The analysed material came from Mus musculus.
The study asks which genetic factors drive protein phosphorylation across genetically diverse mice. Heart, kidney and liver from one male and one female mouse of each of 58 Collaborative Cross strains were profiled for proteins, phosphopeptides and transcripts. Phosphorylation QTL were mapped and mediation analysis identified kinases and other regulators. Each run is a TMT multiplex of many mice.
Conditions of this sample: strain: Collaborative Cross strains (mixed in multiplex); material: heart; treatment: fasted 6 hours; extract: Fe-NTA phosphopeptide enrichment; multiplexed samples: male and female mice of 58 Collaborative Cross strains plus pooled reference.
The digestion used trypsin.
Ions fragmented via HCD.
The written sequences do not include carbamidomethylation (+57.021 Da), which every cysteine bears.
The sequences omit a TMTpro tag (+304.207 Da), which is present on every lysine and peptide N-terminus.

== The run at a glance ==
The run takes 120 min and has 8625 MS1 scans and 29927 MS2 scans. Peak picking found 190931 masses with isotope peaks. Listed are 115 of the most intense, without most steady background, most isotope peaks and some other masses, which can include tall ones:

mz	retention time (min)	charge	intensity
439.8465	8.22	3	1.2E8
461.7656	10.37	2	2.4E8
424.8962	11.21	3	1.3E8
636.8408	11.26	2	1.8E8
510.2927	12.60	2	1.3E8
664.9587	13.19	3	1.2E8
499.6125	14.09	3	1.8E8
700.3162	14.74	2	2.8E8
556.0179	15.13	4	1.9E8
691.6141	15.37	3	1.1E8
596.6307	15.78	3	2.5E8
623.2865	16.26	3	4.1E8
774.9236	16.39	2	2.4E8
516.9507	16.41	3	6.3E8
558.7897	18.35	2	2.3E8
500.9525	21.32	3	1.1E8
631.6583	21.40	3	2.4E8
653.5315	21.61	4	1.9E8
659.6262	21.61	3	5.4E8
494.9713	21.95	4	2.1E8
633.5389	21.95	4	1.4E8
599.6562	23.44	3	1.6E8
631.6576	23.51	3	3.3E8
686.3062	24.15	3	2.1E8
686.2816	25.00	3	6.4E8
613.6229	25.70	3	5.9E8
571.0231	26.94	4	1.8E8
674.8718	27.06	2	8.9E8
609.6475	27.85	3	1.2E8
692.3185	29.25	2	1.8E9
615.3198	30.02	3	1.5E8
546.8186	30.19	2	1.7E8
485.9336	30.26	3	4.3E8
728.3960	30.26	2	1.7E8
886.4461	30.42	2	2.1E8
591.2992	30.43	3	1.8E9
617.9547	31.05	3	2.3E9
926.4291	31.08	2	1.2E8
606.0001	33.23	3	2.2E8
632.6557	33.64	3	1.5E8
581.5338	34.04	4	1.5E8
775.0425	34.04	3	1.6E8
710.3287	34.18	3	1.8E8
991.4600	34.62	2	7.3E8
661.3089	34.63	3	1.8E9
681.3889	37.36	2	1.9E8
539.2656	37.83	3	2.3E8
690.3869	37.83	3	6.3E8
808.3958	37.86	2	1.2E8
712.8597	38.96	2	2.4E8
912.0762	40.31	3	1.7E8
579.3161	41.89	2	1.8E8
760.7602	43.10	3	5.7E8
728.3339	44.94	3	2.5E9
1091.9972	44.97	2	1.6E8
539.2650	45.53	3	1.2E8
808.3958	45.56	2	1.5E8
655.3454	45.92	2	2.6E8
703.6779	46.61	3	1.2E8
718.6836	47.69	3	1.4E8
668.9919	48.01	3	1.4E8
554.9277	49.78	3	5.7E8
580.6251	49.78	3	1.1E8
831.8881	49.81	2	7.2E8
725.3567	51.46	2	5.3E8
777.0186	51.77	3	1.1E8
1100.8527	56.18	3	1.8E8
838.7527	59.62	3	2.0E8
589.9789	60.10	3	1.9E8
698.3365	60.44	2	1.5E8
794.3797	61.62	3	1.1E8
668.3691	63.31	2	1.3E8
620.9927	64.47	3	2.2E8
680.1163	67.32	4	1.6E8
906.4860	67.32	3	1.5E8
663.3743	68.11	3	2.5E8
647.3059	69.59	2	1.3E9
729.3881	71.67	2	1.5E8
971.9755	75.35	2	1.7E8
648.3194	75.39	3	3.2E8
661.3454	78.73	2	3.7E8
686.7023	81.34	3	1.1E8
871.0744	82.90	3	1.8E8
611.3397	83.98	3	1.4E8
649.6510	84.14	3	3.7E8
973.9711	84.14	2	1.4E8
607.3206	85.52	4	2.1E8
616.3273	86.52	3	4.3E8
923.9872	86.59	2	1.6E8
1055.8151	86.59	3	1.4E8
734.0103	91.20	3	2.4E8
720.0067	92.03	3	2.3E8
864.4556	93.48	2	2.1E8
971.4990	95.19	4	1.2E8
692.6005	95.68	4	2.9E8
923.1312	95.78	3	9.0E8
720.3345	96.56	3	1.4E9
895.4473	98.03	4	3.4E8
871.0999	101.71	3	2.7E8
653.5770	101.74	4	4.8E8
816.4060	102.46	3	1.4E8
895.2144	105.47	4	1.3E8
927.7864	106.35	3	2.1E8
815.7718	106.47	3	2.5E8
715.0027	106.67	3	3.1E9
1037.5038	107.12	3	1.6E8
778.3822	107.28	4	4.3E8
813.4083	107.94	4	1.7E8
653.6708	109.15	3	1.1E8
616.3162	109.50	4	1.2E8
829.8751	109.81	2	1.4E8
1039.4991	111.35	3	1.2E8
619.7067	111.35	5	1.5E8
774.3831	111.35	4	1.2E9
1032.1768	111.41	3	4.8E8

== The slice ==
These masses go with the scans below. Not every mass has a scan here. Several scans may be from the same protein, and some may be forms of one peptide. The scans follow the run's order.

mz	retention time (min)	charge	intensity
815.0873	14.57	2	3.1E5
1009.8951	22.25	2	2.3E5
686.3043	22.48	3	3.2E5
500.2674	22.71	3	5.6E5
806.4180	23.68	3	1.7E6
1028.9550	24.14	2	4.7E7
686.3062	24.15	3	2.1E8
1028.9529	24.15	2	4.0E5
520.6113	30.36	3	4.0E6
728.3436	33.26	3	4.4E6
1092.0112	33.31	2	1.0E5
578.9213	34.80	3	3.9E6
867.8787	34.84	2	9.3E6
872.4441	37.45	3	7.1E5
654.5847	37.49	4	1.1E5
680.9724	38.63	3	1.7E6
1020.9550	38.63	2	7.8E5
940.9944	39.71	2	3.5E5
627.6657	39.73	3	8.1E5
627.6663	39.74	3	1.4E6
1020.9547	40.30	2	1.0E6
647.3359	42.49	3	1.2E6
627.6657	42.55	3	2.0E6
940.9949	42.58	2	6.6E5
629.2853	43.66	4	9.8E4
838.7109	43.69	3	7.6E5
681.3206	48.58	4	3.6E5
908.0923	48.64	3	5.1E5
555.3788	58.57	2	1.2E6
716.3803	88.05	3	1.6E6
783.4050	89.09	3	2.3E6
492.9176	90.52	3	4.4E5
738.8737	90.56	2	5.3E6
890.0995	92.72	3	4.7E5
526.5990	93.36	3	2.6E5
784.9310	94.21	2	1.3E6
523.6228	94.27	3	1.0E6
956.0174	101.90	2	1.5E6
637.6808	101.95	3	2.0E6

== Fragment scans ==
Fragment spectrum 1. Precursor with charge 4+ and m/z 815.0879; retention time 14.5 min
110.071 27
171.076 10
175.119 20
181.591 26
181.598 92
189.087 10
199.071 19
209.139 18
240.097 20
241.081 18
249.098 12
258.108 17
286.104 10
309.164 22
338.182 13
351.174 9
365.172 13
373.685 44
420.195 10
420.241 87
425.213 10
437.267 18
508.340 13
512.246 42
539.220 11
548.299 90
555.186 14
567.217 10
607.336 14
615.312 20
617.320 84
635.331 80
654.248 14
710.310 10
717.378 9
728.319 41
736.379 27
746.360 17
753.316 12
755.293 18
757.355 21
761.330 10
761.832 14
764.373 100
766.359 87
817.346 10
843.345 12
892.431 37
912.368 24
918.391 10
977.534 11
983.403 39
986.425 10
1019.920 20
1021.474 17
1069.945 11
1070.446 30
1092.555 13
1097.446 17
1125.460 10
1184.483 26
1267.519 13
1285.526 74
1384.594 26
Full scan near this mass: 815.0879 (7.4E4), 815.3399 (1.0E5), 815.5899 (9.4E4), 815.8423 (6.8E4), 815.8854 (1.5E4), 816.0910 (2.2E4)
Ion assignments:
- immonium H, 110.071
- int. TS-H2O, 171.076
- y1, 175.119
- int. TS, 189.087
- int. EQ-H2O, 240.097
- int. EQ, 258.108
- y2, 338.182
- b1, 420.241
- y3, 425.213
- y4, 512.246
- b2, 548.299
- a3, 607.336
- b3-H2O, 617.320
- b3, 635.331
- y6-H2O, 710.310
- y6, 728.319
- a4, 736.379
- b4-H2O, 746.360
- y14-H3PO4^2, 761.330
- y14-H3PO4^2 isotope, 761.832
- b4, 764.373
- y7, 843.345
- b5, 892.431
- y8-H3PO4, 912.368
- y17-H3PO4^2, 918.391
- y9-H3PO4, 983.403
- b6, 1021.474
- y20-H3PO4^2, 1069.945
- y10-H3PO4, 1097.446
- y11-H3PO4, 1184.483
- y12-H3PO4, 1285.526
- y13-H3PO4, 1384.594
Putative IDs:
  DQSEQETSDADQHVTSNAS(ph)DSESSYR (prob. 99%)
Source protein: Isoform 3 of Disks large homolog 1 (Dlg1, Q811D0-3) (or a close relative)

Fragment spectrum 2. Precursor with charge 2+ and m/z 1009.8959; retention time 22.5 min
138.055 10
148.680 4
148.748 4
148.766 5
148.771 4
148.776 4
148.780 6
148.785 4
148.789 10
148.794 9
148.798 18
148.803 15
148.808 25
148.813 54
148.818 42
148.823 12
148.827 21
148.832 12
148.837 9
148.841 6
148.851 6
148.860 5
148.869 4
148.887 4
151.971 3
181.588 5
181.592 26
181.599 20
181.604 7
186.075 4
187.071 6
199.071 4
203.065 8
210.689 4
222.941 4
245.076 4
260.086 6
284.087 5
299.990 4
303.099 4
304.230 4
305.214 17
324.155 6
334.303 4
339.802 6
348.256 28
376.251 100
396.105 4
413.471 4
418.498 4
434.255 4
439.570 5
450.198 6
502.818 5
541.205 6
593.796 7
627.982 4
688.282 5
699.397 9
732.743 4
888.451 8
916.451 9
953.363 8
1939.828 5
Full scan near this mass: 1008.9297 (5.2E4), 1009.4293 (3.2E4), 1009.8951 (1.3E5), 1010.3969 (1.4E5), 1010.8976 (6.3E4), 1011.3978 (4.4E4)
Ion assignments:
- y2-H2O, 203.065
- y3-H2O, 260.086
- intact tag, 305.214
- int. PPE, 324.155
- a1, 348.256
- b1, 376.251
- int. PPEGC, 541.205
- b4, 699.397
- a6, 888.451
- b6, 916.451
Putative IDs:
  APPEGCVS(ph)EDEGEGDS (prob. 55%)
Source protein: TBC1 domain family member 2A (Tbc1d2, B1AVH7), if the peptide is right

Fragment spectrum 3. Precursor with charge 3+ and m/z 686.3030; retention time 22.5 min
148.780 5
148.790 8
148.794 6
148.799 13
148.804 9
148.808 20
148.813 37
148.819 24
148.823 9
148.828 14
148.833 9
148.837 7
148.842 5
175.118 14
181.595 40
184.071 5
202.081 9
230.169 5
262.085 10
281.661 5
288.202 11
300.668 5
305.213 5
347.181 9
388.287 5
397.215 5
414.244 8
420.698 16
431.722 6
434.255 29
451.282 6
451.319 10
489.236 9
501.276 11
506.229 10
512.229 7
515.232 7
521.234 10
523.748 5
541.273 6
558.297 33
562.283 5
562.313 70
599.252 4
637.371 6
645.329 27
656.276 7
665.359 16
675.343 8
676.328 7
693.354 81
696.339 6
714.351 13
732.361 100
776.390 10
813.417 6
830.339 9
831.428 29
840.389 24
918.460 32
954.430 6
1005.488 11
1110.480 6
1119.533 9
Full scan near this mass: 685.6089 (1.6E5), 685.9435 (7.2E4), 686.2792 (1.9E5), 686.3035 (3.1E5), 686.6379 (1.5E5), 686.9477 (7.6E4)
Ion assignments:
- y1, 175.118
- int. NS-H2O, 184.071
- int. NS, 202.081
- int. M(ox)N, 262.085
- y2, 288.202
- intact tag, 305.213
- y4-H3PO4, 414.244
- b1, 434.255
- y5-H3PO4, 501.276
- y6-H3PO4, 558.297
- b2, 562.313
- y5, 599.252
- y7-H3PO4, 645.329
- y6, 656.276
- a3, 665.359
- b3-H2O, 675.343
- b3-NH3, 676.328
- b3, 693.354
- y8-H3PO4, 732.361
- b4-CH4SO, 776.390
- y8, 830.339
- y9-H3PO4, 831.428
- b4, 840.389
- y10-H3PO4, 918.460
- b5, 954.430
- y11-H3PO4, 1005.488
- b7-H2O, 1110.480
- y12-H3PO4, 1119.533
Putative IDs:
  EQMM(ox)NSSVSSGSGS(ph)LR (prob. 95%)
Source protein: Isoform 3 of Disks large homolog 1 (Dlg1, Q811D0-3) (or a close relative)

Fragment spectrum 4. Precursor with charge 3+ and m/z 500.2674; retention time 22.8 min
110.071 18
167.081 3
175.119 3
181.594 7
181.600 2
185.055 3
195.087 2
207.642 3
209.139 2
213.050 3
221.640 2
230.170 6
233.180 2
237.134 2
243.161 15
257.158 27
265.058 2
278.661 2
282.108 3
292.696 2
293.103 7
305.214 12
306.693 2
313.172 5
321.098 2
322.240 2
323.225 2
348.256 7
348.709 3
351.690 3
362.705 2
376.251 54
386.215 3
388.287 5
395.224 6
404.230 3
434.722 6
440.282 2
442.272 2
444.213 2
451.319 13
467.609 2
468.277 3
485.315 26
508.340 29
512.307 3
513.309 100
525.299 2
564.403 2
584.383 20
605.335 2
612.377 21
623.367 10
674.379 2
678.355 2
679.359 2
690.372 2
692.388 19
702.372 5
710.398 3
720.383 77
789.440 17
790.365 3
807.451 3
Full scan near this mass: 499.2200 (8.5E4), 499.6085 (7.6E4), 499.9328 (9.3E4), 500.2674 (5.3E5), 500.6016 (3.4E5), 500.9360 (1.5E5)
Ion assignments:
- immonium H, 110.071
- int. HV-CO, 209.139
- int. HV, 237.134
- b2^2, 257.158
- int. PS(ph), 265.058
- intact tag, 305.214
- b3^2, 306.693
- a1, 348.256
- b1, 376.251
- y5-H3PO4^2, 395.224
- y5^2, 444.213
- y1, 451.319
- precursor-H3PO4^3, 467.609
- a2, 485.315
- y2, 508.340
- b2, 513.309
- a3, 584.383
- b3, 612.377
- y3, 623.367
- y4-H3PO4, 692.388
- y5-H3PO4, 789.440
- y4, 790.365
Putative IDs:
  AHVPS(ph)DGK (prob. 99%)
Source protein: ATP-binding cassette sub-family C member 4 (Abcc4, E9Q236)

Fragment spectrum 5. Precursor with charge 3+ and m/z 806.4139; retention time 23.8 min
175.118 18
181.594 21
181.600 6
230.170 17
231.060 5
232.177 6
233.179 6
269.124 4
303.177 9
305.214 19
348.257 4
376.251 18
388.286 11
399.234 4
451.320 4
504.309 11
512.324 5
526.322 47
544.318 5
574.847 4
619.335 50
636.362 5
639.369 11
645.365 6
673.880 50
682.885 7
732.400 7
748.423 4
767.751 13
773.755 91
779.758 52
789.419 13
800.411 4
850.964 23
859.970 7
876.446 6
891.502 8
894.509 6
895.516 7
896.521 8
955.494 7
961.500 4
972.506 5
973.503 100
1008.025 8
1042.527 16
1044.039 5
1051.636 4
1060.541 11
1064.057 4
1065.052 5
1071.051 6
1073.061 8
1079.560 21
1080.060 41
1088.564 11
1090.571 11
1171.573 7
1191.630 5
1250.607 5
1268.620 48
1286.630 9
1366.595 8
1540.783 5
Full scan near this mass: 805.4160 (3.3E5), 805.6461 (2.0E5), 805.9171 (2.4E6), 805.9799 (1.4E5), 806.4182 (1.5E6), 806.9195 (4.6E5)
Ion assignments:
- y1, 175.118
- y2, 303.177
- intact tag, 305.214
- a1, 348.257
- b1, 376.251
- y3-NH3, 399.234
- b2, 504.309
- b4^2, 526.322
- y4, 544.318
- b5^2, 574.847
- b3, 619.335
- b6^2, 639.369
- y5, 645.365
- b7-H3PO4^2, 673.880
- y6, 732.400
- precursor-H3PO4^3, 773.755
- y7, 789.419
- precursor-H2O^3, 800.411
- y13-H3PO4^2, 850.964
- y8, 876.446
- y9-H2O, 955.494
- y15-H3PO4^2, 972.506
- y9, 973.503
- y10-H3PO4, 1042.527
- b4, 1051.636
- y11-H3PO4, 1171.573
- y12-H3PO4, 1268.620
- y12, 1366.595
Putative IDs:
  AQDKPES(ph)PSGSTQIQR (prob. 99%)
Source protein: Unconventional myosin-IXb (Myo9b, Q9QY06)

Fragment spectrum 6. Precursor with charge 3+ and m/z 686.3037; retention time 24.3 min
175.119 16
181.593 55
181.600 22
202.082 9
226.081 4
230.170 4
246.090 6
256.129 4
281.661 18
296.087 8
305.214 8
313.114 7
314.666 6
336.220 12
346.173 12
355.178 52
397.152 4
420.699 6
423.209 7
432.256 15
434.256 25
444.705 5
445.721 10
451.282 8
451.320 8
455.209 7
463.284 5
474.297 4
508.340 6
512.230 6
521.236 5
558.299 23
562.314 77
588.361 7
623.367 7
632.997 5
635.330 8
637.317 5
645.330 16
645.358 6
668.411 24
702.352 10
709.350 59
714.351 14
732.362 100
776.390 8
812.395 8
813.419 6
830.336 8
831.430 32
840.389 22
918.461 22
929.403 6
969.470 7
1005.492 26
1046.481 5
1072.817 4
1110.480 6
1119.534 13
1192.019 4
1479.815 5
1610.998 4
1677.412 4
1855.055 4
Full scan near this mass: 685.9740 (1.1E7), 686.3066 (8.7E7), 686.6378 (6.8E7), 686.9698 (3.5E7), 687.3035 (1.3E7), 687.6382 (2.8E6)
The same precursor as scan 3, but 2 min later. A modification may sit on another residue here, which would move the fragments between the two sites. Shared peaks include scan 3's b1, b2, b4, y1 and y8.
Ion assignments:
- y1, 175.119
- int. NS, 202.082
- int. MN, 246.090
- intact tag, 305.214
- y4, 432.256
- b1, 434.256
- y6-H3PO4, 558.299
- b2, 562.314
- y7-H3PO4, 645.330
- b3, 709.350
- y8-H3PO4, 732.362
- b4-CH4SO, 776.390
- a4, 812.395
- y8, 830.336
- y9-H3PO4, 831.430
- b4, 840.389
- y10-H3PO4, 918.461
- y9, 929.403
- y11-H3PO4, 1005.492
- b7-H2O, 1110.480
- y12-H3PO4, 1119.534
Putative IDs:
  EQM(ox)MNSSVSSGS(ph)GSLR (prob. 90%)
Source protein: Isoform 3 of Disks large homolog 1 (Dlg1, Q811D0-3) (or a close relative)

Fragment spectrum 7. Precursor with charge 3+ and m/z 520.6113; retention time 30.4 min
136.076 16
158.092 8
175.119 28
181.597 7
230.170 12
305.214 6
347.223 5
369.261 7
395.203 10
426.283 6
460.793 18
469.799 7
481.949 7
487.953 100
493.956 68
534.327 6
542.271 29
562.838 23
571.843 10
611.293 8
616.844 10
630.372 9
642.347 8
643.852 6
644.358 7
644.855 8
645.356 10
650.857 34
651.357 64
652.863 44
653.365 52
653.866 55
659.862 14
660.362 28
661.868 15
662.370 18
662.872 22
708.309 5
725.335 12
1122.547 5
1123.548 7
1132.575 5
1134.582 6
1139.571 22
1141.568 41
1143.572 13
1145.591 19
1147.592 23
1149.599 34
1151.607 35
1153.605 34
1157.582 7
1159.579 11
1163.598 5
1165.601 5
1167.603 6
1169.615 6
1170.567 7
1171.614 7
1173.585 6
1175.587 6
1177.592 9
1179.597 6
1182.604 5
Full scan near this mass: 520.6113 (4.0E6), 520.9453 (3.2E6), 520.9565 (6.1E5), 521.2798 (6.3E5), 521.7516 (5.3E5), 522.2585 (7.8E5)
Ion assignments:
- immonium Y, 136.076
- y1-NH3, 158.092
- y1, 175.119
- intact tag, 305.214
- b1^2, 369.261
- y3, 395.203
- b2^2, 426.283
- b3-H3PO4^2, 460.793
- precursor-H3PO4^3, 487.953
- b4-H3PO4^2, 534.327
- y4, 542.271
- b5-H3PO4^2, 562.838
- y5-H3PO4, 611.293
- y6-H3PO4, 725.335
Putative IDs:
  KNS(ph)FGYR (prob. 98%)
Source protein: La ribonucleoprotein 4B (Larp4b, A0ABJ3HP94)

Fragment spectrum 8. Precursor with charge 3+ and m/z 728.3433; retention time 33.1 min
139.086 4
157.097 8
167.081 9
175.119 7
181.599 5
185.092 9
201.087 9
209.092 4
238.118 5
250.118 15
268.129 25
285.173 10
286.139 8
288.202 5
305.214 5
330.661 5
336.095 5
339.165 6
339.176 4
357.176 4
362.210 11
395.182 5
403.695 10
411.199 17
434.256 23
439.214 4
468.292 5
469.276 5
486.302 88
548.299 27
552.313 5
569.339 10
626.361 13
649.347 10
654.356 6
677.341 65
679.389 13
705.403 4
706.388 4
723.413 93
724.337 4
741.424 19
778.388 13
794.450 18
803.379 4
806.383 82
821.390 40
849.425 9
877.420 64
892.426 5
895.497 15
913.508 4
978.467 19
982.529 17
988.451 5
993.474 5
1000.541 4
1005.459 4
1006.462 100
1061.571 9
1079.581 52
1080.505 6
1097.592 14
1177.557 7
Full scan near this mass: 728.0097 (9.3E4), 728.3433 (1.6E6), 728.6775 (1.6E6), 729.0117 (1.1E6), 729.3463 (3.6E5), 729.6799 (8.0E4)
Ion assignments:
- int. PS-CO, 157.097
- int. PS-H2O, 167.081
- y1, 175.119
- int. PS, 185.092
- int. EA, 201.087
- int. PST-H2O, 268.129
- y5-H3PO4^2, 285.173
- int. PST, 286.139
- y2, 288.202
- intact tag, 305.214
- int. PGT(ph), 336.095
- int. PSTA, 357.176
- y7-H3PO4^2, 362.210
- y7^2, 411.199
- b1, 434.256
- y4-H2O, 468.292
- y4-NH3, 469.276
- y4, 486.302
- b2, 548.299
- y5-H3PO4, 569.339
- y6-H3PO4, 626.361
- a3, 649.347
- b3, 677.341
- y7-H3PO4, 723.413
- y6, 724.337
- a4, 778.388
- y8-H3PO4, 794.450
- y7-H2O, 803.379
- b4, 806.383
- y7, 821.390
- a5, 849.425
- b5, 877.420
- y8, 892.426
- y9-H3PO4, 895.497
- a6, 978.467
- y10-H3PO4, 982.529
- b6-H2O, 988.451
- y9, 993.474
- b6, 1006.462
- y11-H3PO4, 1079.581
- y10, 1080.505
- y11, 1177.557
Putative IDs:
  ENEEAEPSTAPGT(ph)PTLR (prob. 99%)
Source protein: ATP-binding cassette sub-family C member 4 (Abcc4, E9Q236)

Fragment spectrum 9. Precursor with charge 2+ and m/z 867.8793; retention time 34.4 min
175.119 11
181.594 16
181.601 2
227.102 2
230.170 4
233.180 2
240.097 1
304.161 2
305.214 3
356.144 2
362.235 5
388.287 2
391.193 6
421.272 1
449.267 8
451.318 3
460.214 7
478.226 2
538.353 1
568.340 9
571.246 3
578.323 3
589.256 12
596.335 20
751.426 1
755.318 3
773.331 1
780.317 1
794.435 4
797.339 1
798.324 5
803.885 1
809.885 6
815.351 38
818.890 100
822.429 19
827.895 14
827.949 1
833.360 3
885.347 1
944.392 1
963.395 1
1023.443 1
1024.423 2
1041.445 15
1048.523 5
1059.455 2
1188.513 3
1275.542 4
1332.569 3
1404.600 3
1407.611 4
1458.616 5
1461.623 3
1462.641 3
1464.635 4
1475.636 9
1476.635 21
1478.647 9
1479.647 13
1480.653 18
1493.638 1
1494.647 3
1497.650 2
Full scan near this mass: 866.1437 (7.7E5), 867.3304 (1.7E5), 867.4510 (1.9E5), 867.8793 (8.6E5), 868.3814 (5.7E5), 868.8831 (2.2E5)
Ion assignments:
- y1, 175.119
- int. PE, 227.102
- y2, 304.161
- intact tag, 305.214
- int. EPE, 356.144
- b1, 362.235
- y3, 391.193
- a2, 421.272
- b2, 449.267
- y4-H3PO4, 460.214
- a3, 568.340
- b3-H2O, 578.323
- y5-H3PO4, 589.256
- b3, 596.335
- a5, 794.435
- y7-H3PO4, 815.351
- precursor-H3PO4^2, 818.890
- b5, 822.429
- y8-H3PO4, 944.392
- y9-H3PO4, 1041.445
- b7, 1048.523
- y10-H3PO4, 1188.513
- y11-H3PO4, 1275.542
Putative IDs:
  GSFPEPEES(ph)SER (prob. 95%)
Source protein: Latent-transforming growth factor beta-binding protein 4 (Ltbp4, Q8K4G1)

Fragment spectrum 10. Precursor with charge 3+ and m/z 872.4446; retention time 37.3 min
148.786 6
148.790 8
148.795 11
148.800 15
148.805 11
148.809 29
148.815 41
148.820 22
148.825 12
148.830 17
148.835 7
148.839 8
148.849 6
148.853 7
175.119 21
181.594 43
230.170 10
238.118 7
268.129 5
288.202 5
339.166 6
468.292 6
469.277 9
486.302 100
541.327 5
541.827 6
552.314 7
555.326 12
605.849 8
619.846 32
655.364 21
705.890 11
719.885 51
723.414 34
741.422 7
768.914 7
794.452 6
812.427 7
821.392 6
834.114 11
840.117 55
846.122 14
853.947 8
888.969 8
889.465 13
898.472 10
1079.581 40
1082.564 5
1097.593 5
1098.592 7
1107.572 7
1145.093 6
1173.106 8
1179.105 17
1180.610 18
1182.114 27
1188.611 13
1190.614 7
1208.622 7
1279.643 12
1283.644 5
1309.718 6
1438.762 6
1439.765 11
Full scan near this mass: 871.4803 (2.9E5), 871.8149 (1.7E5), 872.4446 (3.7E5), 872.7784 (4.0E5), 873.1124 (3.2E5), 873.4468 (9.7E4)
Relative to scan 8, this peptide measures about 432.30 Da heavier. Shared peaks include scan 8's y1, y2, y4 and y7. Moved by the same mass: that scan's b5 to 1309.718 (b6 here), b6 to 1438.762 (b7 here).
Ion assignments:
- y1, 175.119
- y2, 288.202
- y4-H2O, 468.292
- y4-NH3, 469.277
- y4, 486.302
- b4^2, 555.326
- b5^2, 619.846
- b6^2, 655.364
- b7^2, 719.885
- y7-H3PO4, 723.414
- y8-H3PO4, 794.452
- y7, 821.392
- b11-H2O^2, 888.969
- b11-H2O^2 isotope, 889.465
- y11-H3PO4, 1079.581
- y12-H3PO4, 1208.622
- b6, 1309.718
- b7, 1438.762
Putative IDs:
  KENEEAEPSTAPGT(ph)PTLR (prob. 95%)
Source protein: ATP-binding cassette sub-family C member 4 (Abcc4, E9Q236)

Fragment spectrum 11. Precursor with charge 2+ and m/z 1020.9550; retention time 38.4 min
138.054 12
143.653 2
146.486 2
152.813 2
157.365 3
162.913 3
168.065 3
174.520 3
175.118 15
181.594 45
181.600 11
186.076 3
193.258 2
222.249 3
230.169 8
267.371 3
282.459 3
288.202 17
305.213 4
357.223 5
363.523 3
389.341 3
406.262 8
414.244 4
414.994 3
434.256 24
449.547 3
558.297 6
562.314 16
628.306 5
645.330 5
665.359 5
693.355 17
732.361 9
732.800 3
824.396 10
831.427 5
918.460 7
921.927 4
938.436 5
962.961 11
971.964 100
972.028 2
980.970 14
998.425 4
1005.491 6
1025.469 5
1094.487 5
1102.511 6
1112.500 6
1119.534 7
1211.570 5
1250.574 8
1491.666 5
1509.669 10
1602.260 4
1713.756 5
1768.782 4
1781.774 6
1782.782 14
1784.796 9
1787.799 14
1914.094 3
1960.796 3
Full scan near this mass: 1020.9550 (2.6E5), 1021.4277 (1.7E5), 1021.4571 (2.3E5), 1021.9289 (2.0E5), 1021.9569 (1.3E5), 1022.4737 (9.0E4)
Compared with scan 3, this peptide measures about 15.99 Da lighter. Recurring here: that scan's b1, b2, b3, y1 and y2. Moved by the same mass: scan 3's b4 to 824.396, b5 to 938.436.
Ion assignments:
- y1, 175.118
- y2, 288.202
- intact tag, 305.213
- y3-H3PO4, 357.223
- a1, 406.262
- y4-H3PO4, 414.244
- b1, 434.256
- y6-H3PO4, 558.297
- b2, 562.314
- y7-H3PO4, 645.330
- a3, 665.359
- b3, 693.355
- y8-H3PO4, 732.361
- b4, 824.396
- y9-H3PO4, 831.427
- y10-H3PO4, 918.460
- b5, 938.436
- precursor-H3PO4^2, 971.964
- y10-H2O, 998.425
- y11-H3PO4, 1005.491
- b6, 1025.469
- b7-H2O, 1094.487
- b7, 1112.500
- y12-H3PO4, 1119.534
- b8, 1211.570
- y13-H3PO4, 1250.574
- y15-H3PO4, 1509.669
Putative IDs:
  EQMMNSSVSSGSGS(ph)LR (prob. 98%)
Source protein: Isoform 3 of Disks large homolog 1 (Dlg1, Q811D0-3) (or a close relative)

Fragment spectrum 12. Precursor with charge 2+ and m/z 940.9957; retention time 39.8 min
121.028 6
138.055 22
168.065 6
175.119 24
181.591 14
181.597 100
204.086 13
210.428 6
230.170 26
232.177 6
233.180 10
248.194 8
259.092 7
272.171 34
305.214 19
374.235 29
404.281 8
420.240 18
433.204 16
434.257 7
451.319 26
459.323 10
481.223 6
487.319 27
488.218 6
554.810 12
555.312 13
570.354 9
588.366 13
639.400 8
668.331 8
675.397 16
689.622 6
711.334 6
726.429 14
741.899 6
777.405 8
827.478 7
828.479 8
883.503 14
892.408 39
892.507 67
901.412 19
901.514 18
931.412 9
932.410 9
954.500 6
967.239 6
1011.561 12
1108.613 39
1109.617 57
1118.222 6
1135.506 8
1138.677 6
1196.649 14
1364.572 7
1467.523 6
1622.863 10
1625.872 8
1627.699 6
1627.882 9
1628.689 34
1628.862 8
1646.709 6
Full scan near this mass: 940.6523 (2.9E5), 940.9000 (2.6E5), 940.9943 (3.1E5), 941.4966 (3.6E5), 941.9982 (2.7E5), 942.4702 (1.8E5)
Ion assignments:
- intact tag, 305.214
- y1, 451.319
- b2-H3PO4, 487.319
- y8^2, 554.810
- y8^2 isotope, 555.312
- b3-H3PO4, 588.366
- y3, 639.400
- b3-H2O, 668.331
- b4-H3PO4, 675.397
- y4, 726.429
- y5, 827.478
- y7, 1011.561
- y8, 1108.613
Putative IDs:
  S(ph)ITSPPSTSSTK (prob. 98%)
Source protein: Nuclear factor 1 X-type (Nfix, P70257)

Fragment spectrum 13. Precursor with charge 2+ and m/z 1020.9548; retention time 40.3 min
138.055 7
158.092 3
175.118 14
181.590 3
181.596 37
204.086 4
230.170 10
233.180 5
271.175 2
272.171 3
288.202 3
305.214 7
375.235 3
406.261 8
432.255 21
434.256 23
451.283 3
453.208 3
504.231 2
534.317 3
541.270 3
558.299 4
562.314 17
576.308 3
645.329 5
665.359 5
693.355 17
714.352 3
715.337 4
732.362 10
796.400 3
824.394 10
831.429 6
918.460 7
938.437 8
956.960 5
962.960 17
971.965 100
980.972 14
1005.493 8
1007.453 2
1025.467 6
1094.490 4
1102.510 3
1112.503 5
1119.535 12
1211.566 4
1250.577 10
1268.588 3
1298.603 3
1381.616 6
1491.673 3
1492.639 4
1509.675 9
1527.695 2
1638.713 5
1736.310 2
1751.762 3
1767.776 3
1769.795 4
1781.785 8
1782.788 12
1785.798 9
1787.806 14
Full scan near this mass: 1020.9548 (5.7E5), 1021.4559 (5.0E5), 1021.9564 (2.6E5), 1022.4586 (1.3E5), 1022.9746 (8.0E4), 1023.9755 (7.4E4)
Same precursor as scan 11, but 2 min later. A modification may sit on another residue here, which would move the fragments between the two sites. The peaks in common include that scan's b3, b4, b5, b6, b7, b8, y1 and y2.
Ion assignments:
- y1-NH3, 158.092
- y1, 175.118
- y2-NH3, 271.175
- y2, 288.202
- intact tag, 305.214
- y3, 375.235
- a1, 406.261
- y4, 432.255
- b1, 434.256
- a2, 534.317
- y6-H2O, 558.299
- b2, 562.314
- y6, 576.308
- y7-H3PO4, 645.329
- a3, 665.359
- b3, 693.355
- y8-H3PO4, 732.362
- a4, 796.400
- b4, 824.394
- y9-H3PO4, 831.429
- y10-H3PO4, 918.460
- b5, 938.437
- precursor-H3PO4^2, 971.965
- y11-H3PO4, 1005.493
- b6-H2O, 1007.453
- b6, 1025.467
- b7-H2O, 1094.490
- b7, 1112.503
- y12-H3PO4, 1119.535
- b8, 1211.566
- y13-H3PO4, 1250.577
- b9, 1298.603
- y14-H3PO4, 1381.616
- y15-H3PO4, 1509.675
Putative IDs:
  EQMMNSSVSS(ph)GSGSLR (prob. 65%)
  EQMMNSSVSSGS(ph)GSLR (prob. 30%)
The doubt is over which residue is modified.
Source protein: Isoform 3 of Disks large homolog 1 (Dlg1, Q811D0-3) (or a close relative)

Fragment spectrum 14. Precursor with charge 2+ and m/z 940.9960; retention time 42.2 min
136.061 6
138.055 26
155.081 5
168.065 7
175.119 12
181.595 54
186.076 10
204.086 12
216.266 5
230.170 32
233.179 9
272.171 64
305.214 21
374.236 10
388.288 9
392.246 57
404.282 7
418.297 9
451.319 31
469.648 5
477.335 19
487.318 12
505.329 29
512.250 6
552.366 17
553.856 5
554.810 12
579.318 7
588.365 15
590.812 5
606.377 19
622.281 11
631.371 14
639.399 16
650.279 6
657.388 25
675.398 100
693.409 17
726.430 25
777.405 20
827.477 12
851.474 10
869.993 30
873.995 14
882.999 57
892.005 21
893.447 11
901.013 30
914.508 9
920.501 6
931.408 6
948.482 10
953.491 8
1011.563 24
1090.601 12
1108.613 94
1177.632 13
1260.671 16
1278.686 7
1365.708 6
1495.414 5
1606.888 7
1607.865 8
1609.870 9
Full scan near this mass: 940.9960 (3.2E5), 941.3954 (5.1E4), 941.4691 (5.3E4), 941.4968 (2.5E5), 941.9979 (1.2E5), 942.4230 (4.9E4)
Same precursor as scan 12, but 2 min later. A modification may sit on another residue here, which would move the fragments between the two sites. Shared peaks include scan 12's y1, y3, y4, y5, y7, y8 and y8^2.
Ion assignments:
- intact tag, 305.214
- b1, 392.246
- y1, 451.319
- a2, 477.335
- b2-H2O, 487.318
- b2, 505.329
- y2, 552.366
- y8^2, 554.810
- b3-H2O, 588.365
- b3, 606.377
- y3, 639.399
- b4-H3PO4, 675.398
- y4, 726.430
- y5, 827.477
- precursor-H3PO4^2, 892.005
- y6, 914.508
- y7, 1011.563
- y8-H2O, 1090.601
- y8, 1108.613
- y9-H3PO4, 1177.632
- y10-H3PO4, 1278.686
Putative IDs:
  SITS(ph)PPSTSSTK (prob. 99%)
Source protein: Nuclear factor 1 X-type (Nfix, P70257)

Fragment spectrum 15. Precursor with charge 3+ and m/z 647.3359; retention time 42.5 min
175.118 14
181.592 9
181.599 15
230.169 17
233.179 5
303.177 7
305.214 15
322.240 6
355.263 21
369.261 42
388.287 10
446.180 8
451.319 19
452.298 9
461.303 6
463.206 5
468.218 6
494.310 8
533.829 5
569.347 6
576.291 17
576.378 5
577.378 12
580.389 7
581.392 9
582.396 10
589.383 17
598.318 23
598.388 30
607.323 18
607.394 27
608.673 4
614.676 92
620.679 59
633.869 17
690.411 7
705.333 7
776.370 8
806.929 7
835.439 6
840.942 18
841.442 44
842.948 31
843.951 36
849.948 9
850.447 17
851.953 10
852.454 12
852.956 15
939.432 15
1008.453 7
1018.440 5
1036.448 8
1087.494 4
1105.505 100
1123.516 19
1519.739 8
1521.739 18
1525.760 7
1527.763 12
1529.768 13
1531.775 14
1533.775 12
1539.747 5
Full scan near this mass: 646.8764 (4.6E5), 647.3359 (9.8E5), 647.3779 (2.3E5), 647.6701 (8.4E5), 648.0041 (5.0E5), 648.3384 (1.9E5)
Ion assignments:
- y1, 175.118
- y2, 303.177
- intact tag, 305.214
- b1^2, 369.261
- y3-NH3, 446.180
- b3-H3PO4^2, 452.298
- y3, 463.206
- b4-H3PO4^2, 533.829
- b5-H3PO4^2, 569.347
- y4, 576.291
- precursor-H3PO4^3, 614.676
- b6-H3PO4^2, 633.869
- b7-H3PO4^2, 690.411
- y5, 705.333
- y6, 776.370
- y7, 939.432
- y8-H3PO4, 1008.453
- y9-H3PO4, 1105.505
Putative IDs:
  KPS(ph)YAEICQR (prob. 99%)
Source protein: La ribonucleoprotein 4B (Larp4b, A0ABJ3HP94)

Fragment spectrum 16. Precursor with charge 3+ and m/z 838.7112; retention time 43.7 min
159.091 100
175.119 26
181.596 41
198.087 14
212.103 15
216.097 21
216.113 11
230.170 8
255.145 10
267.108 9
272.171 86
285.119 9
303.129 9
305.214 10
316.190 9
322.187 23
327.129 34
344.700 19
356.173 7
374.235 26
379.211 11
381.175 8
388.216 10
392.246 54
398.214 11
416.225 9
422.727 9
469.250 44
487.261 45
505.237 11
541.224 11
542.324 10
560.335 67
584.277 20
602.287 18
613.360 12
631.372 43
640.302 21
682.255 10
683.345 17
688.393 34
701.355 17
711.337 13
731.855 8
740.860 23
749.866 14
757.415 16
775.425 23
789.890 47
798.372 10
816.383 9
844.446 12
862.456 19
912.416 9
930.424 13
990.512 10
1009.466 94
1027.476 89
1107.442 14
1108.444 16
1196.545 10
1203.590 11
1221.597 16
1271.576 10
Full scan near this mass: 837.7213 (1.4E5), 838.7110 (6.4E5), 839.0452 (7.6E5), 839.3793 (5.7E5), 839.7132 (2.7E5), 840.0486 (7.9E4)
Ion assignments:
- immonium W, 159.091
- y1, 175.119
- int. SQ-H2O, 198.087
- int. PN, 212.103
- int. SQ, 216.097
- y2-NH3, 255.145
- y2, 272.171
- int. SSQ-H2O, 285.119
- int. SSQ, 303.129
- intact tag, 305.214
- int. PND, 327.129
- b1, 392.246
- y4-H3PO4, 398.214
- y5-H3PO4, 469.250
- y10-H3PO4^2, 505.237
- int. PNDVD, 541.224
- b3-H2O, 542.324
- b3, 560.335
- y6-H3PO4, 584.277
- b4-H2O, 613.360
- b4, 631.372
- y6, 682.255
- y7-H3PO4, 683.345
- b5, 688.393
- b6-H2O, 757.415
- b6, 775.425
- y8-H3PO4, 798.372
- b7-H2O, 844.446
- b7, 862.456
- y9-H3PO4, 912.416
- b8, 990.512
- y10-H3PO4, 1009.466
- y10, 1107.442
- y10 isotope, 1108.444
- b11-H2O, 1203.590
- b11, 1221.597
Putative IDs:
  SPAAGSSQSSGWPNDVDAGS(ph)PR (prob. 95%)
Source protein: a variant or close relative of Nuclear factor 1 X-type (Nfix, P70257)

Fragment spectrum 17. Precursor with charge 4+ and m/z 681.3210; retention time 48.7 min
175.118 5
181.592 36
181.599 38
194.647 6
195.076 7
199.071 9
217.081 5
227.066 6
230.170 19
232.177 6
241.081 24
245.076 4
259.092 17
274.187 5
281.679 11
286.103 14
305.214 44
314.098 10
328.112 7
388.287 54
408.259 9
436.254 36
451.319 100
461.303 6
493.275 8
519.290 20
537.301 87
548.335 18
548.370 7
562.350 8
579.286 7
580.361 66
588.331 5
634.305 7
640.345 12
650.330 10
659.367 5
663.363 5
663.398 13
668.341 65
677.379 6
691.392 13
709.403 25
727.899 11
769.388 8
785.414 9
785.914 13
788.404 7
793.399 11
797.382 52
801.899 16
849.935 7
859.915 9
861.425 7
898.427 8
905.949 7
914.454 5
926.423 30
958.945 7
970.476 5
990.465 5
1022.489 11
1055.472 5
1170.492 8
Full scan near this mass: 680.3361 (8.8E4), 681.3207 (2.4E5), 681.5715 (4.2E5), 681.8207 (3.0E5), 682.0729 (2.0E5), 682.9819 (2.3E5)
Ion assignments:
- int. ED-CO, 217.081
- int. ED-H2O, 227.066
- int. EE-H2O, 241.081
- int. ED, 245.076
- int. EE, 259.092
- y2-H2O^2, 281.679
- intact tag, 305.214
- a1, 408.259
- b1, 436.254
- y1, 451.319
- b2-H2O, 519.290
- b2, 537.301
- int. DK, 548.335
- y2-H2O, 562.350
- y2, 580.361
- a3, 640.345
- b3-H2O, 650.330
- int. EDK-H2O, 659.367
- int. DKD, 663.363
- b3, 668.341
- int. EDK, 677.379
- y3-H2O, 691.392
- y3, 709.403
- y7-H3PO4^2, 727.899
- a4, 769.388
- y8-H3PO4^2, 785.414
- y8-H3PO4^2 isotope, 785.914
- b4, 797.382
- b8^2, 801.899
- y9-H3PO4^2, 849.935
- a5, 898.427
- y10-H3PO4^2, 914.454
- b5, 926.423
- y6-H3PO4, 1022.489
- b6, 1055.472
- b7, 1170.492
Putative IDs:
  MTMEEEDKDS(ph)EEEK (prob. 99%)
Source protein: Ubiquitin carboxyl-terminal hydrolase 16 (Usp16, Q99LG0)

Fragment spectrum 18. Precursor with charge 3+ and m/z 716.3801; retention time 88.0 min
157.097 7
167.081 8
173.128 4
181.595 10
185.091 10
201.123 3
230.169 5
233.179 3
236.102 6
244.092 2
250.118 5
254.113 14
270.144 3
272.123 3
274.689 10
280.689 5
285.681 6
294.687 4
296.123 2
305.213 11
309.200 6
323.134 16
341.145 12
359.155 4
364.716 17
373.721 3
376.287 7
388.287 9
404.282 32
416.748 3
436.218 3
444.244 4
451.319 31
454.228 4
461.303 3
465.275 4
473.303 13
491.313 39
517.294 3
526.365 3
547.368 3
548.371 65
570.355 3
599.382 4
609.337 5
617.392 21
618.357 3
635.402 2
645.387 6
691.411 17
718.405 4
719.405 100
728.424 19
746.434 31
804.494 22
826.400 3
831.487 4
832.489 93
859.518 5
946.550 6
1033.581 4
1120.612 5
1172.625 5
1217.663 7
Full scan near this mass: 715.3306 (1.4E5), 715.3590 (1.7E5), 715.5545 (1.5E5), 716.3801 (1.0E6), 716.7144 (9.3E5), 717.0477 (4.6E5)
Ion assignments:
- int. SP-CO, 157.097
- int. SP-H2O, 167.081
- int. SL-CO, 173.128
- int. SP, 185.091
- int. SL, 201.123
- int. PSS-H2O, 254.113
- int. PSS, 272.123
- y2^2, 274.689
- intact tag, 305.213
- y3-H3PO4^2, 309.200
- int. PSSS, 359.155
- y4-H3PO4^2, 373.721
- a1, 376.287
- b1, 404.282
- y1, 451.319
- b2-H2O, 473.303
- b2, 491.313
- y7-H3PO4^2, 517.294
- y2, 548.371
- b3-H2O, 570.355
- y9-H3PO4^2, 609.337
- y3-H3PO4, 617.392
- a4, 691.411
- b4, 719.405
- y4-H3PO4, 746.434
- a5, 804.494
- y4-H2O, 826.400
- b5, 832.489
- y5-H3PO4, 859.518
- y6-H3PO4, 946.550
- y7-H3PO4, 1033.581
- y8-H3PO4, 1120.612
- b9-H2O, 1172.625
- y9-H3PO4, 1217.663
Putative IDs:
  VSPMLPSSSLES(ph)PK (prob. 99%)
Source protein: Unconventional myosin-IXb (Myo9b, Q9QY06)

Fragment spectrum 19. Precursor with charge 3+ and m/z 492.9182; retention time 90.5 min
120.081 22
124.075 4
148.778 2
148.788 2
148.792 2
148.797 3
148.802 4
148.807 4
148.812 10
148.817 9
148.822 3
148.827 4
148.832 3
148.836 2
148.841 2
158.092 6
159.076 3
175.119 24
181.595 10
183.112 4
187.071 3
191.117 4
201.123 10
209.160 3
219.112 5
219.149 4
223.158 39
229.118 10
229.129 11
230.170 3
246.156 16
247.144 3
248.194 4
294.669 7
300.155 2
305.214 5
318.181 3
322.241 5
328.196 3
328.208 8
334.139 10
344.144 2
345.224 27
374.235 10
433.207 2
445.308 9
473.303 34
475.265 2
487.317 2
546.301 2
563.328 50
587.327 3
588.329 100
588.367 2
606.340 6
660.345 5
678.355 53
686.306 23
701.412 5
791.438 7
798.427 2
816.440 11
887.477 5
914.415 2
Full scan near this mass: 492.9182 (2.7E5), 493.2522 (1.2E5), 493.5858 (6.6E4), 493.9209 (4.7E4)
Ion assignments:
- immonium F, 120.081
- y1-NH3, 158.092
- int. DA-CO, 159.076
- y1, 175.119
- int. DA, 187.071
- int. AF-CO, 191.117
- int. DL-CO, 201.123
- int. AF, 219.112
- int. FV-CO, 219.149
- int. DL, 229.118
- y2-NH3, 229.129
- y2, 246.156
- int. FV, 247.144
- int. LDA, 300.155
- intact tag, 305.214
- int. AFV, 318.181
- y3-NH3, 328.196
- int. DAF, 334.139
- int. DLD, 344.144
- y3, 345.224
- int. DAFV, 433.207
- b2-H3PO4, 473.303
- y4-NH3, 475.265
- y5-NH3, 546.301
- y5, 563.328
- b3-H3PO4, 588.329
- y6-H2O, 660.345
- y6, 678.355
- b3, 686.306
- b4-H3PO4, 701.412
- y7, 791.438
- b5-H3PO4, 816.440
- b6-H3PO4, 887.477
- b5, 914.415
Putative IDs:
  S(ph)VDLDAFVAR (prob. 99%)
Source protein: CD2-associated protein (Cd2ap, Q9JLQ0)

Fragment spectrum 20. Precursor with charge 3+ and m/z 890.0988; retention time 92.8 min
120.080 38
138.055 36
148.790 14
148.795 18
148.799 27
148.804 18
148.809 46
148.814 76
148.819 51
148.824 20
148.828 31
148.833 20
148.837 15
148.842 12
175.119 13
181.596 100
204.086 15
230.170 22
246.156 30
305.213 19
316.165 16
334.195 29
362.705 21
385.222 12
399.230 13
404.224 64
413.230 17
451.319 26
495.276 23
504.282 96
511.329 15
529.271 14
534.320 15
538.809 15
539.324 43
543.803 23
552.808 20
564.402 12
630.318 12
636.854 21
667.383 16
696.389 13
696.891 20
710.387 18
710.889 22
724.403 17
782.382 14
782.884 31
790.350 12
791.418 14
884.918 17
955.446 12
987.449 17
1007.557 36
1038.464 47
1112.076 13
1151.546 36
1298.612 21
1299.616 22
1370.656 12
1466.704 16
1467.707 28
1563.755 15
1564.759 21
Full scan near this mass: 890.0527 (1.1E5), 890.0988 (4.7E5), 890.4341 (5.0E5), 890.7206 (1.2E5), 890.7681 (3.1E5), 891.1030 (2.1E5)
Ion assignments:
- immonium F, 120.080
- y1, 175.119
- y2, 246.156
- intact tag, 305.213
- int. PAF, 316.165
- b3^2, 334.195
- b4^2, 362.705
- b5-H2O^2, 404.224
- b5^2, 413.230
- b7-H3PO4^2, 504.282
- a2, 511.329
- y5, 529.271
- b2, 539.324
- b8-H3PO4^2, 552.808
- y6, 630.318
- b10-H3PO4^2, 636.854
- b3, 667.383
- b11-H3PO4^2, 710.387
- b11-H3PO4^2 isotope, 710.889
- b4, 724.403
- y14^2, 782.382
- y7, 790.350
- b7-H3PO4, 1007.557
- y9, 1038.464
- y10, 1151.546
- y11, 1298.612
- y11 isotope, 1299.616
- y13, 1466.704
- y13 isotope, 1467.707
- y14, 1563.755
- y14 isotope, 1564.759
Putative IDs:
  PHQGTVT(ph)PPAFIFTCTGPEAR (prob. 75%)
  PHQGT(ph)VTPPAFIFTCTGPEAR (prob. 25%)
The doubt is over which residue is modified.
Source protein: La ribonucleoprotein 4B (Larp4b, A0ABJ3HP94)

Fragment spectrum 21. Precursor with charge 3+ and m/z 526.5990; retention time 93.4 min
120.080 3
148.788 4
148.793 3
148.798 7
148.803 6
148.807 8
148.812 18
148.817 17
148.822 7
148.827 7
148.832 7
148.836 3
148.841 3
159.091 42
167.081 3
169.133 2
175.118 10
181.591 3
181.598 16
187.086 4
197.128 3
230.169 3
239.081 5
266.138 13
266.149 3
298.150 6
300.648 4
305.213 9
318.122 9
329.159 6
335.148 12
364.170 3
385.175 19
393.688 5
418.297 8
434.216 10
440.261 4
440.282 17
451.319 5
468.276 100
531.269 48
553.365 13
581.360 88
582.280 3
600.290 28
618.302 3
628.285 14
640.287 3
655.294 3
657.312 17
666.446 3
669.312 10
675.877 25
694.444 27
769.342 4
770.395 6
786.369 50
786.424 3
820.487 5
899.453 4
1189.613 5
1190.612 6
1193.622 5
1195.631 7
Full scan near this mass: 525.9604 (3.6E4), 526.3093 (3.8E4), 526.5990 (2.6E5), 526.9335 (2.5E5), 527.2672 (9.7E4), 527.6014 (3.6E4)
Ion assignments:
- immonium W, 159.091
- int. PV-CO, 169.133
- y1, 175.118
- int. PV, 197.128
- y4^2, 266.138
- y5-H3PO4^2, 300.648
- intact tag, 305.213
- y2-NH3, 318.122
- y2, 335.148
- y6-H3PO4^2, 393.688
- y3, 434.216
- a1, 440.282
- b1, 468.276
- y4, 531.269
- a2, 553.365
- b2, 581.360
- y5-H3PO4, 600.290
- a3, 666.446
- b3, 694.444
- y6-H3PO4, 786.369
- y7-H3PO4, 899.453
Putative IDs:
  YIIWS(ph)PVCR (prob. 99%)
Source protein: Glutathione peroxidase 1 (Gpx1, P11352)

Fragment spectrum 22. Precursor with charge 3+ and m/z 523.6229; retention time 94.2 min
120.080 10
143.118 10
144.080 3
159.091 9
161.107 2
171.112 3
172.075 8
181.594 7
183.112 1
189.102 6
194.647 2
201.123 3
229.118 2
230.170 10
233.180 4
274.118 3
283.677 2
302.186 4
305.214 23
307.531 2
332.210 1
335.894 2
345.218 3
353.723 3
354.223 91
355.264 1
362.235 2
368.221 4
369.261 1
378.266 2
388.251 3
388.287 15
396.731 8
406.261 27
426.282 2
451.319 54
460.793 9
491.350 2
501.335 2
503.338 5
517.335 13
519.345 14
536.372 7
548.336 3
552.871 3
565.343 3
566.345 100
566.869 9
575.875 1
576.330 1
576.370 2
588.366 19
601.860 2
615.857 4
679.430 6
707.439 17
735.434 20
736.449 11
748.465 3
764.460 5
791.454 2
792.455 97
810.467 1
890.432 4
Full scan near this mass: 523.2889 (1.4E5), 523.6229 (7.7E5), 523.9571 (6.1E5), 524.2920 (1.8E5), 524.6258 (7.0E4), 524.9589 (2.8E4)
Ion assignments:
- immonium F, 120.080
- int. GL-CO, 143.118
- int. GL, 171.112
- int. LD-CO, 201.123
- int. LD, 229.118
- y2^2, 283.677
- intact tag, 305.214
- a1, 378.266
- b1, 406.261
- y1, 451.319
- a2, 491.350
- b2-H2O, 501.335
- b2, 519.345
- y2-H2O, 548.336
- y2, 566.345
- b3-H3PO4, 588.366
- y3, 679.430
- b4-H3PO4, 735.434
- y4, 736.449
- b5-H3PO4, 792.455
- b5, 890.432
Putative IDs:
  TLS(ph)FGLDK (prob. 99%)
Source protein: La ribonucleoprotein 4B (Larp4b, A0ABJ3HP94)

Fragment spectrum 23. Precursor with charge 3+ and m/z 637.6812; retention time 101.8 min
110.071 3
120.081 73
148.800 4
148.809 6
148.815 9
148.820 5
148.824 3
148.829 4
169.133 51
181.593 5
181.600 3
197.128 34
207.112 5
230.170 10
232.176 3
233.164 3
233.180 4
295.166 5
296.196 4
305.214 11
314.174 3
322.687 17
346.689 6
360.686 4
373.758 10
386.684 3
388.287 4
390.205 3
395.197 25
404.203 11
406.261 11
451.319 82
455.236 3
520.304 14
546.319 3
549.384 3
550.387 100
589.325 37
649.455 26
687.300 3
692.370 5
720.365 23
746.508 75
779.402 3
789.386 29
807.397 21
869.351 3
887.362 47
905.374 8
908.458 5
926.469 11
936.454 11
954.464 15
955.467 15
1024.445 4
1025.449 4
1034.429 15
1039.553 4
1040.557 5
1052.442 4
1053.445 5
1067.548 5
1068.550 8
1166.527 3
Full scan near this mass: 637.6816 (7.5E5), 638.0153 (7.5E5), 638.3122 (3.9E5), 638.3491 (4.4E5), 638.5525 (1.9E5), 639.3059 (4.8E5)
Ion assignments:
- immonium F, 120.081
- int. PV-CO, 169.133
- int. PV, 197.128
- int. PVV, 296.196
- intact tag, 305.214
- y4^2, 373.758
- b1, 406.261
- y1, 451.319
- b2, 520.304
- y2, 550.387
- b3-H3PO4, 589.325
- y3, 649.455
- b3, 687.300
- b4-H3PO4, 720.365
- y4, 746.508
- b5-H3PO4, 807.397
- b5-H2O, 887.362
- b5, 905.374
- b6-H3PO4, 954.464
- b6-H3PO4 isotope, 955.467
- a6, 1024.445
- a6 isotope, 1025.449
- b6-H2O, 1034.429
- b6, 1052.442
- b6 isotope, 1053.445
- b7-H3PO4, 1067.548
Putative IDs:
  TNS(ph)MSFLPVVK (prob. 99%)
Source protein: Nesprin-2 (Syne2, Q6ZWQ0)

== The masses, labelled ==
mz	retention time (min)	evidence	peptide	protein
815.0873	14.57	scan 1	DQSEQETSDADQHVTSNAS(ph)DSESSYR	Dlg1 (or a close relative)
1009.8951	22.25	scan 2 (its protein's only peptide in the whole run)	APPEGCVS(ph)EDEGEGDS (uncertain)	Tbc1d2, if the peptide is right (rests on one peptide)
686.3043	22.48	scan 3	EQMM(ox)NSSVSSGSGS(ph)LR	Dlg1 (or a close relative)
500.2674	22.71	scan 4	AHVPS(ph)DGK	Abcc4
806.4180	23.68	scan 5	AQDKPES(ph)PSGSTQIQR	Myo9b
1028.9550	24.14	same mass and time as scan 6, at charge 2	EQM(ox)MNSSVSSGS(ph)GSLR	Dlg1 (or a close relative)
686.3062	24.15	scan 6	EQM(ox)MNSSVSSGS(ph)GSLR	Dlg1 (or a close relative)
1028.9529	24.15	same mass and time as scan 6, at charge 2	EQM(ox)MNSSVSSGS(ph)GSLR	Dlg1 (or a close relative)
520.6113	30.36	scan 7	KNS(ph)FGYR	Larp4b
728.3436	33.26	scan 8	ENEEAEPSTAPGT(ph)PTLR	Abcc4
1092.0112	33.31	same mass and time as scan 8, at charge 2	ENEEAEPSTAPGT(ph)PTLR	Abcc4
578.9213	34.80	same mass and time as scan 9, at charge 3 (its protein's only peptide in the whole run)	GSFPEPEES(ph)SER	Ltbp4 (rests on one peptide)
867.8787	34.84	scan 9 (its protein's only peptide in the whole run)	GSFPEPEES(ph)SER	Ltbp4 (rests on one peptide)
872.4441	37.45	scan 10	KENEEAEPSTAPGT(ph)PTLR	Abcc4
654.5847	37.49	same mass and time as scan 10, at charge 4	KENEEAEPSTAPGT(ph)PTLR	Abcc4
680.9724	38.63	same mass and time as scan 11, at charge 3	EQMMNSSVSSGSGS(ph)LR	Dlg1 (or a close relative)
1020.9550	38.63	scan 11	EQMMNSSVSSGSGS(ph)LR	Dlg1 (or a close relative)
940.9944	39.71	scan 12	S(ph)ITSPPSTSSTK	Nfix
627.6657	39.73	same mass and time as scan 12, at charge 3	S(ph)ITSPPSTSSTK	Nfix
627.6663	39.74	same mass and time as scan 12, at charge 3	S(ph)ITSPPSTSSTK	Nfix
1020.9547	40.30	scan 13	EQMMNSSVSS(ph)GSGSLR (site uncertain)	Dlg1 (or a close relative)
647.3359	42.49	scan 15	KPS(ph)YAEICQR	Larp4b
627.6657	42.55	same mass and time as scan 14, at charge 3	SITS(ph)PPSTSSTK	Nfix
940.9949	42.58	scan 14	SITS(ph)PPSTSSTK	Nfix
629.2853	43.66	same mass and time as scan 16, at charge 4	SPAAGSSQSSGWPNDVDAGS(ph)PR	a variant or close relative of Nfix
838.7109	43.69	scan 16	SPAAGSSQSSGWPNDVDAGS(ph)PR	a variant or close relative of Nfix
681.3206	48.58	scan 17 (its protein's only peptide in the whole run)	MTMEEEDKDS(ph)EEEK	Usp16 (rests on one peptide)
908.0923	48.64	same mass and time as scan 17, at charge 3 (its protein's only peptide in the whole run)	MTMEEEDKDS(ph)EEEK	Usp16 (rests on one peptide)
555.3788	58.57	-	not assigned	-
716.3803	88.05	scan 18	VSPMLPSSSLES(ph)PK	Myo9b
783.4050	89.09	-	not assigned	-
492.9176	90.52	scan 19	S(ph)VDLDAFVAR	Cd2ap
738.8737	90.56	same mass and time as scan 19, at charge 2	S(ph)VDLDAFVAR	Cd2ap
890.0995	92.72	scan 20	PHQGTVT(ph)PPAFIFTCTGPEAR (site uncertain)	Larp4b
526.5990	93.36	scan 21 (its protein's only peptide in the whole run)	YIIWS(ph)PVCR	Gpx1 (rests on one peptide)
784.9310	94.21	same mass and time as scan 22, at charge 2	TLS(ph)FGLDK	Larp4b
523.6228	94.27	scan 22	TLS(ph)FGLDK	Larp4b
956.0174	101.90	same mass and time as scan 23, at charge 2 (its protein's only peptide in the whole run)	TNS(ph)MSFLPVVK	Syne2 (rests on one peptide)
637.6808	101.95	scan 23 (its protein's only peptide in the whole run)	TNS(ph)MSFLPVVK	Syne2 (rests on one peptide)

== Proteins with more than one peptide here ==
- Scans 1, 3, 6, 11 and 13: 2 peptides of Isoform 3 of Disks large homolog 1 (Dlg1, Q811D0-3). These scans cover residues 562-577 and 692-717 of its 927 residues. Each could also come from a close relative.
- Scans 4, 8 and 10: 3 peptides of ATP-binding cassette sub-family C member 4 (Abcc4, E9Q236). These scans cover residues 400-407 and 633-650 of its 1325 residues.
- Scans 5 and 18: 2 peptides of Unconventional myosin-IXb (Myo9b, Q9QY06). These scans cover residues 1234-1247 and 1258-1273 of its 2114 residues.
- Scans 7, 15, 20 and 22: 4 peptides of La ribonucleoprotein 4B (Larp4b, A0ABJ3HP94). These scans cover residues 451-458, 616-636, 1480-1486 and 1631-1640 of its 1723 residues.
- Scans 12, 14 and 16: 2 peptides of Nuclear factor 1 X-type (Nfix, P70257) or of its close relatives.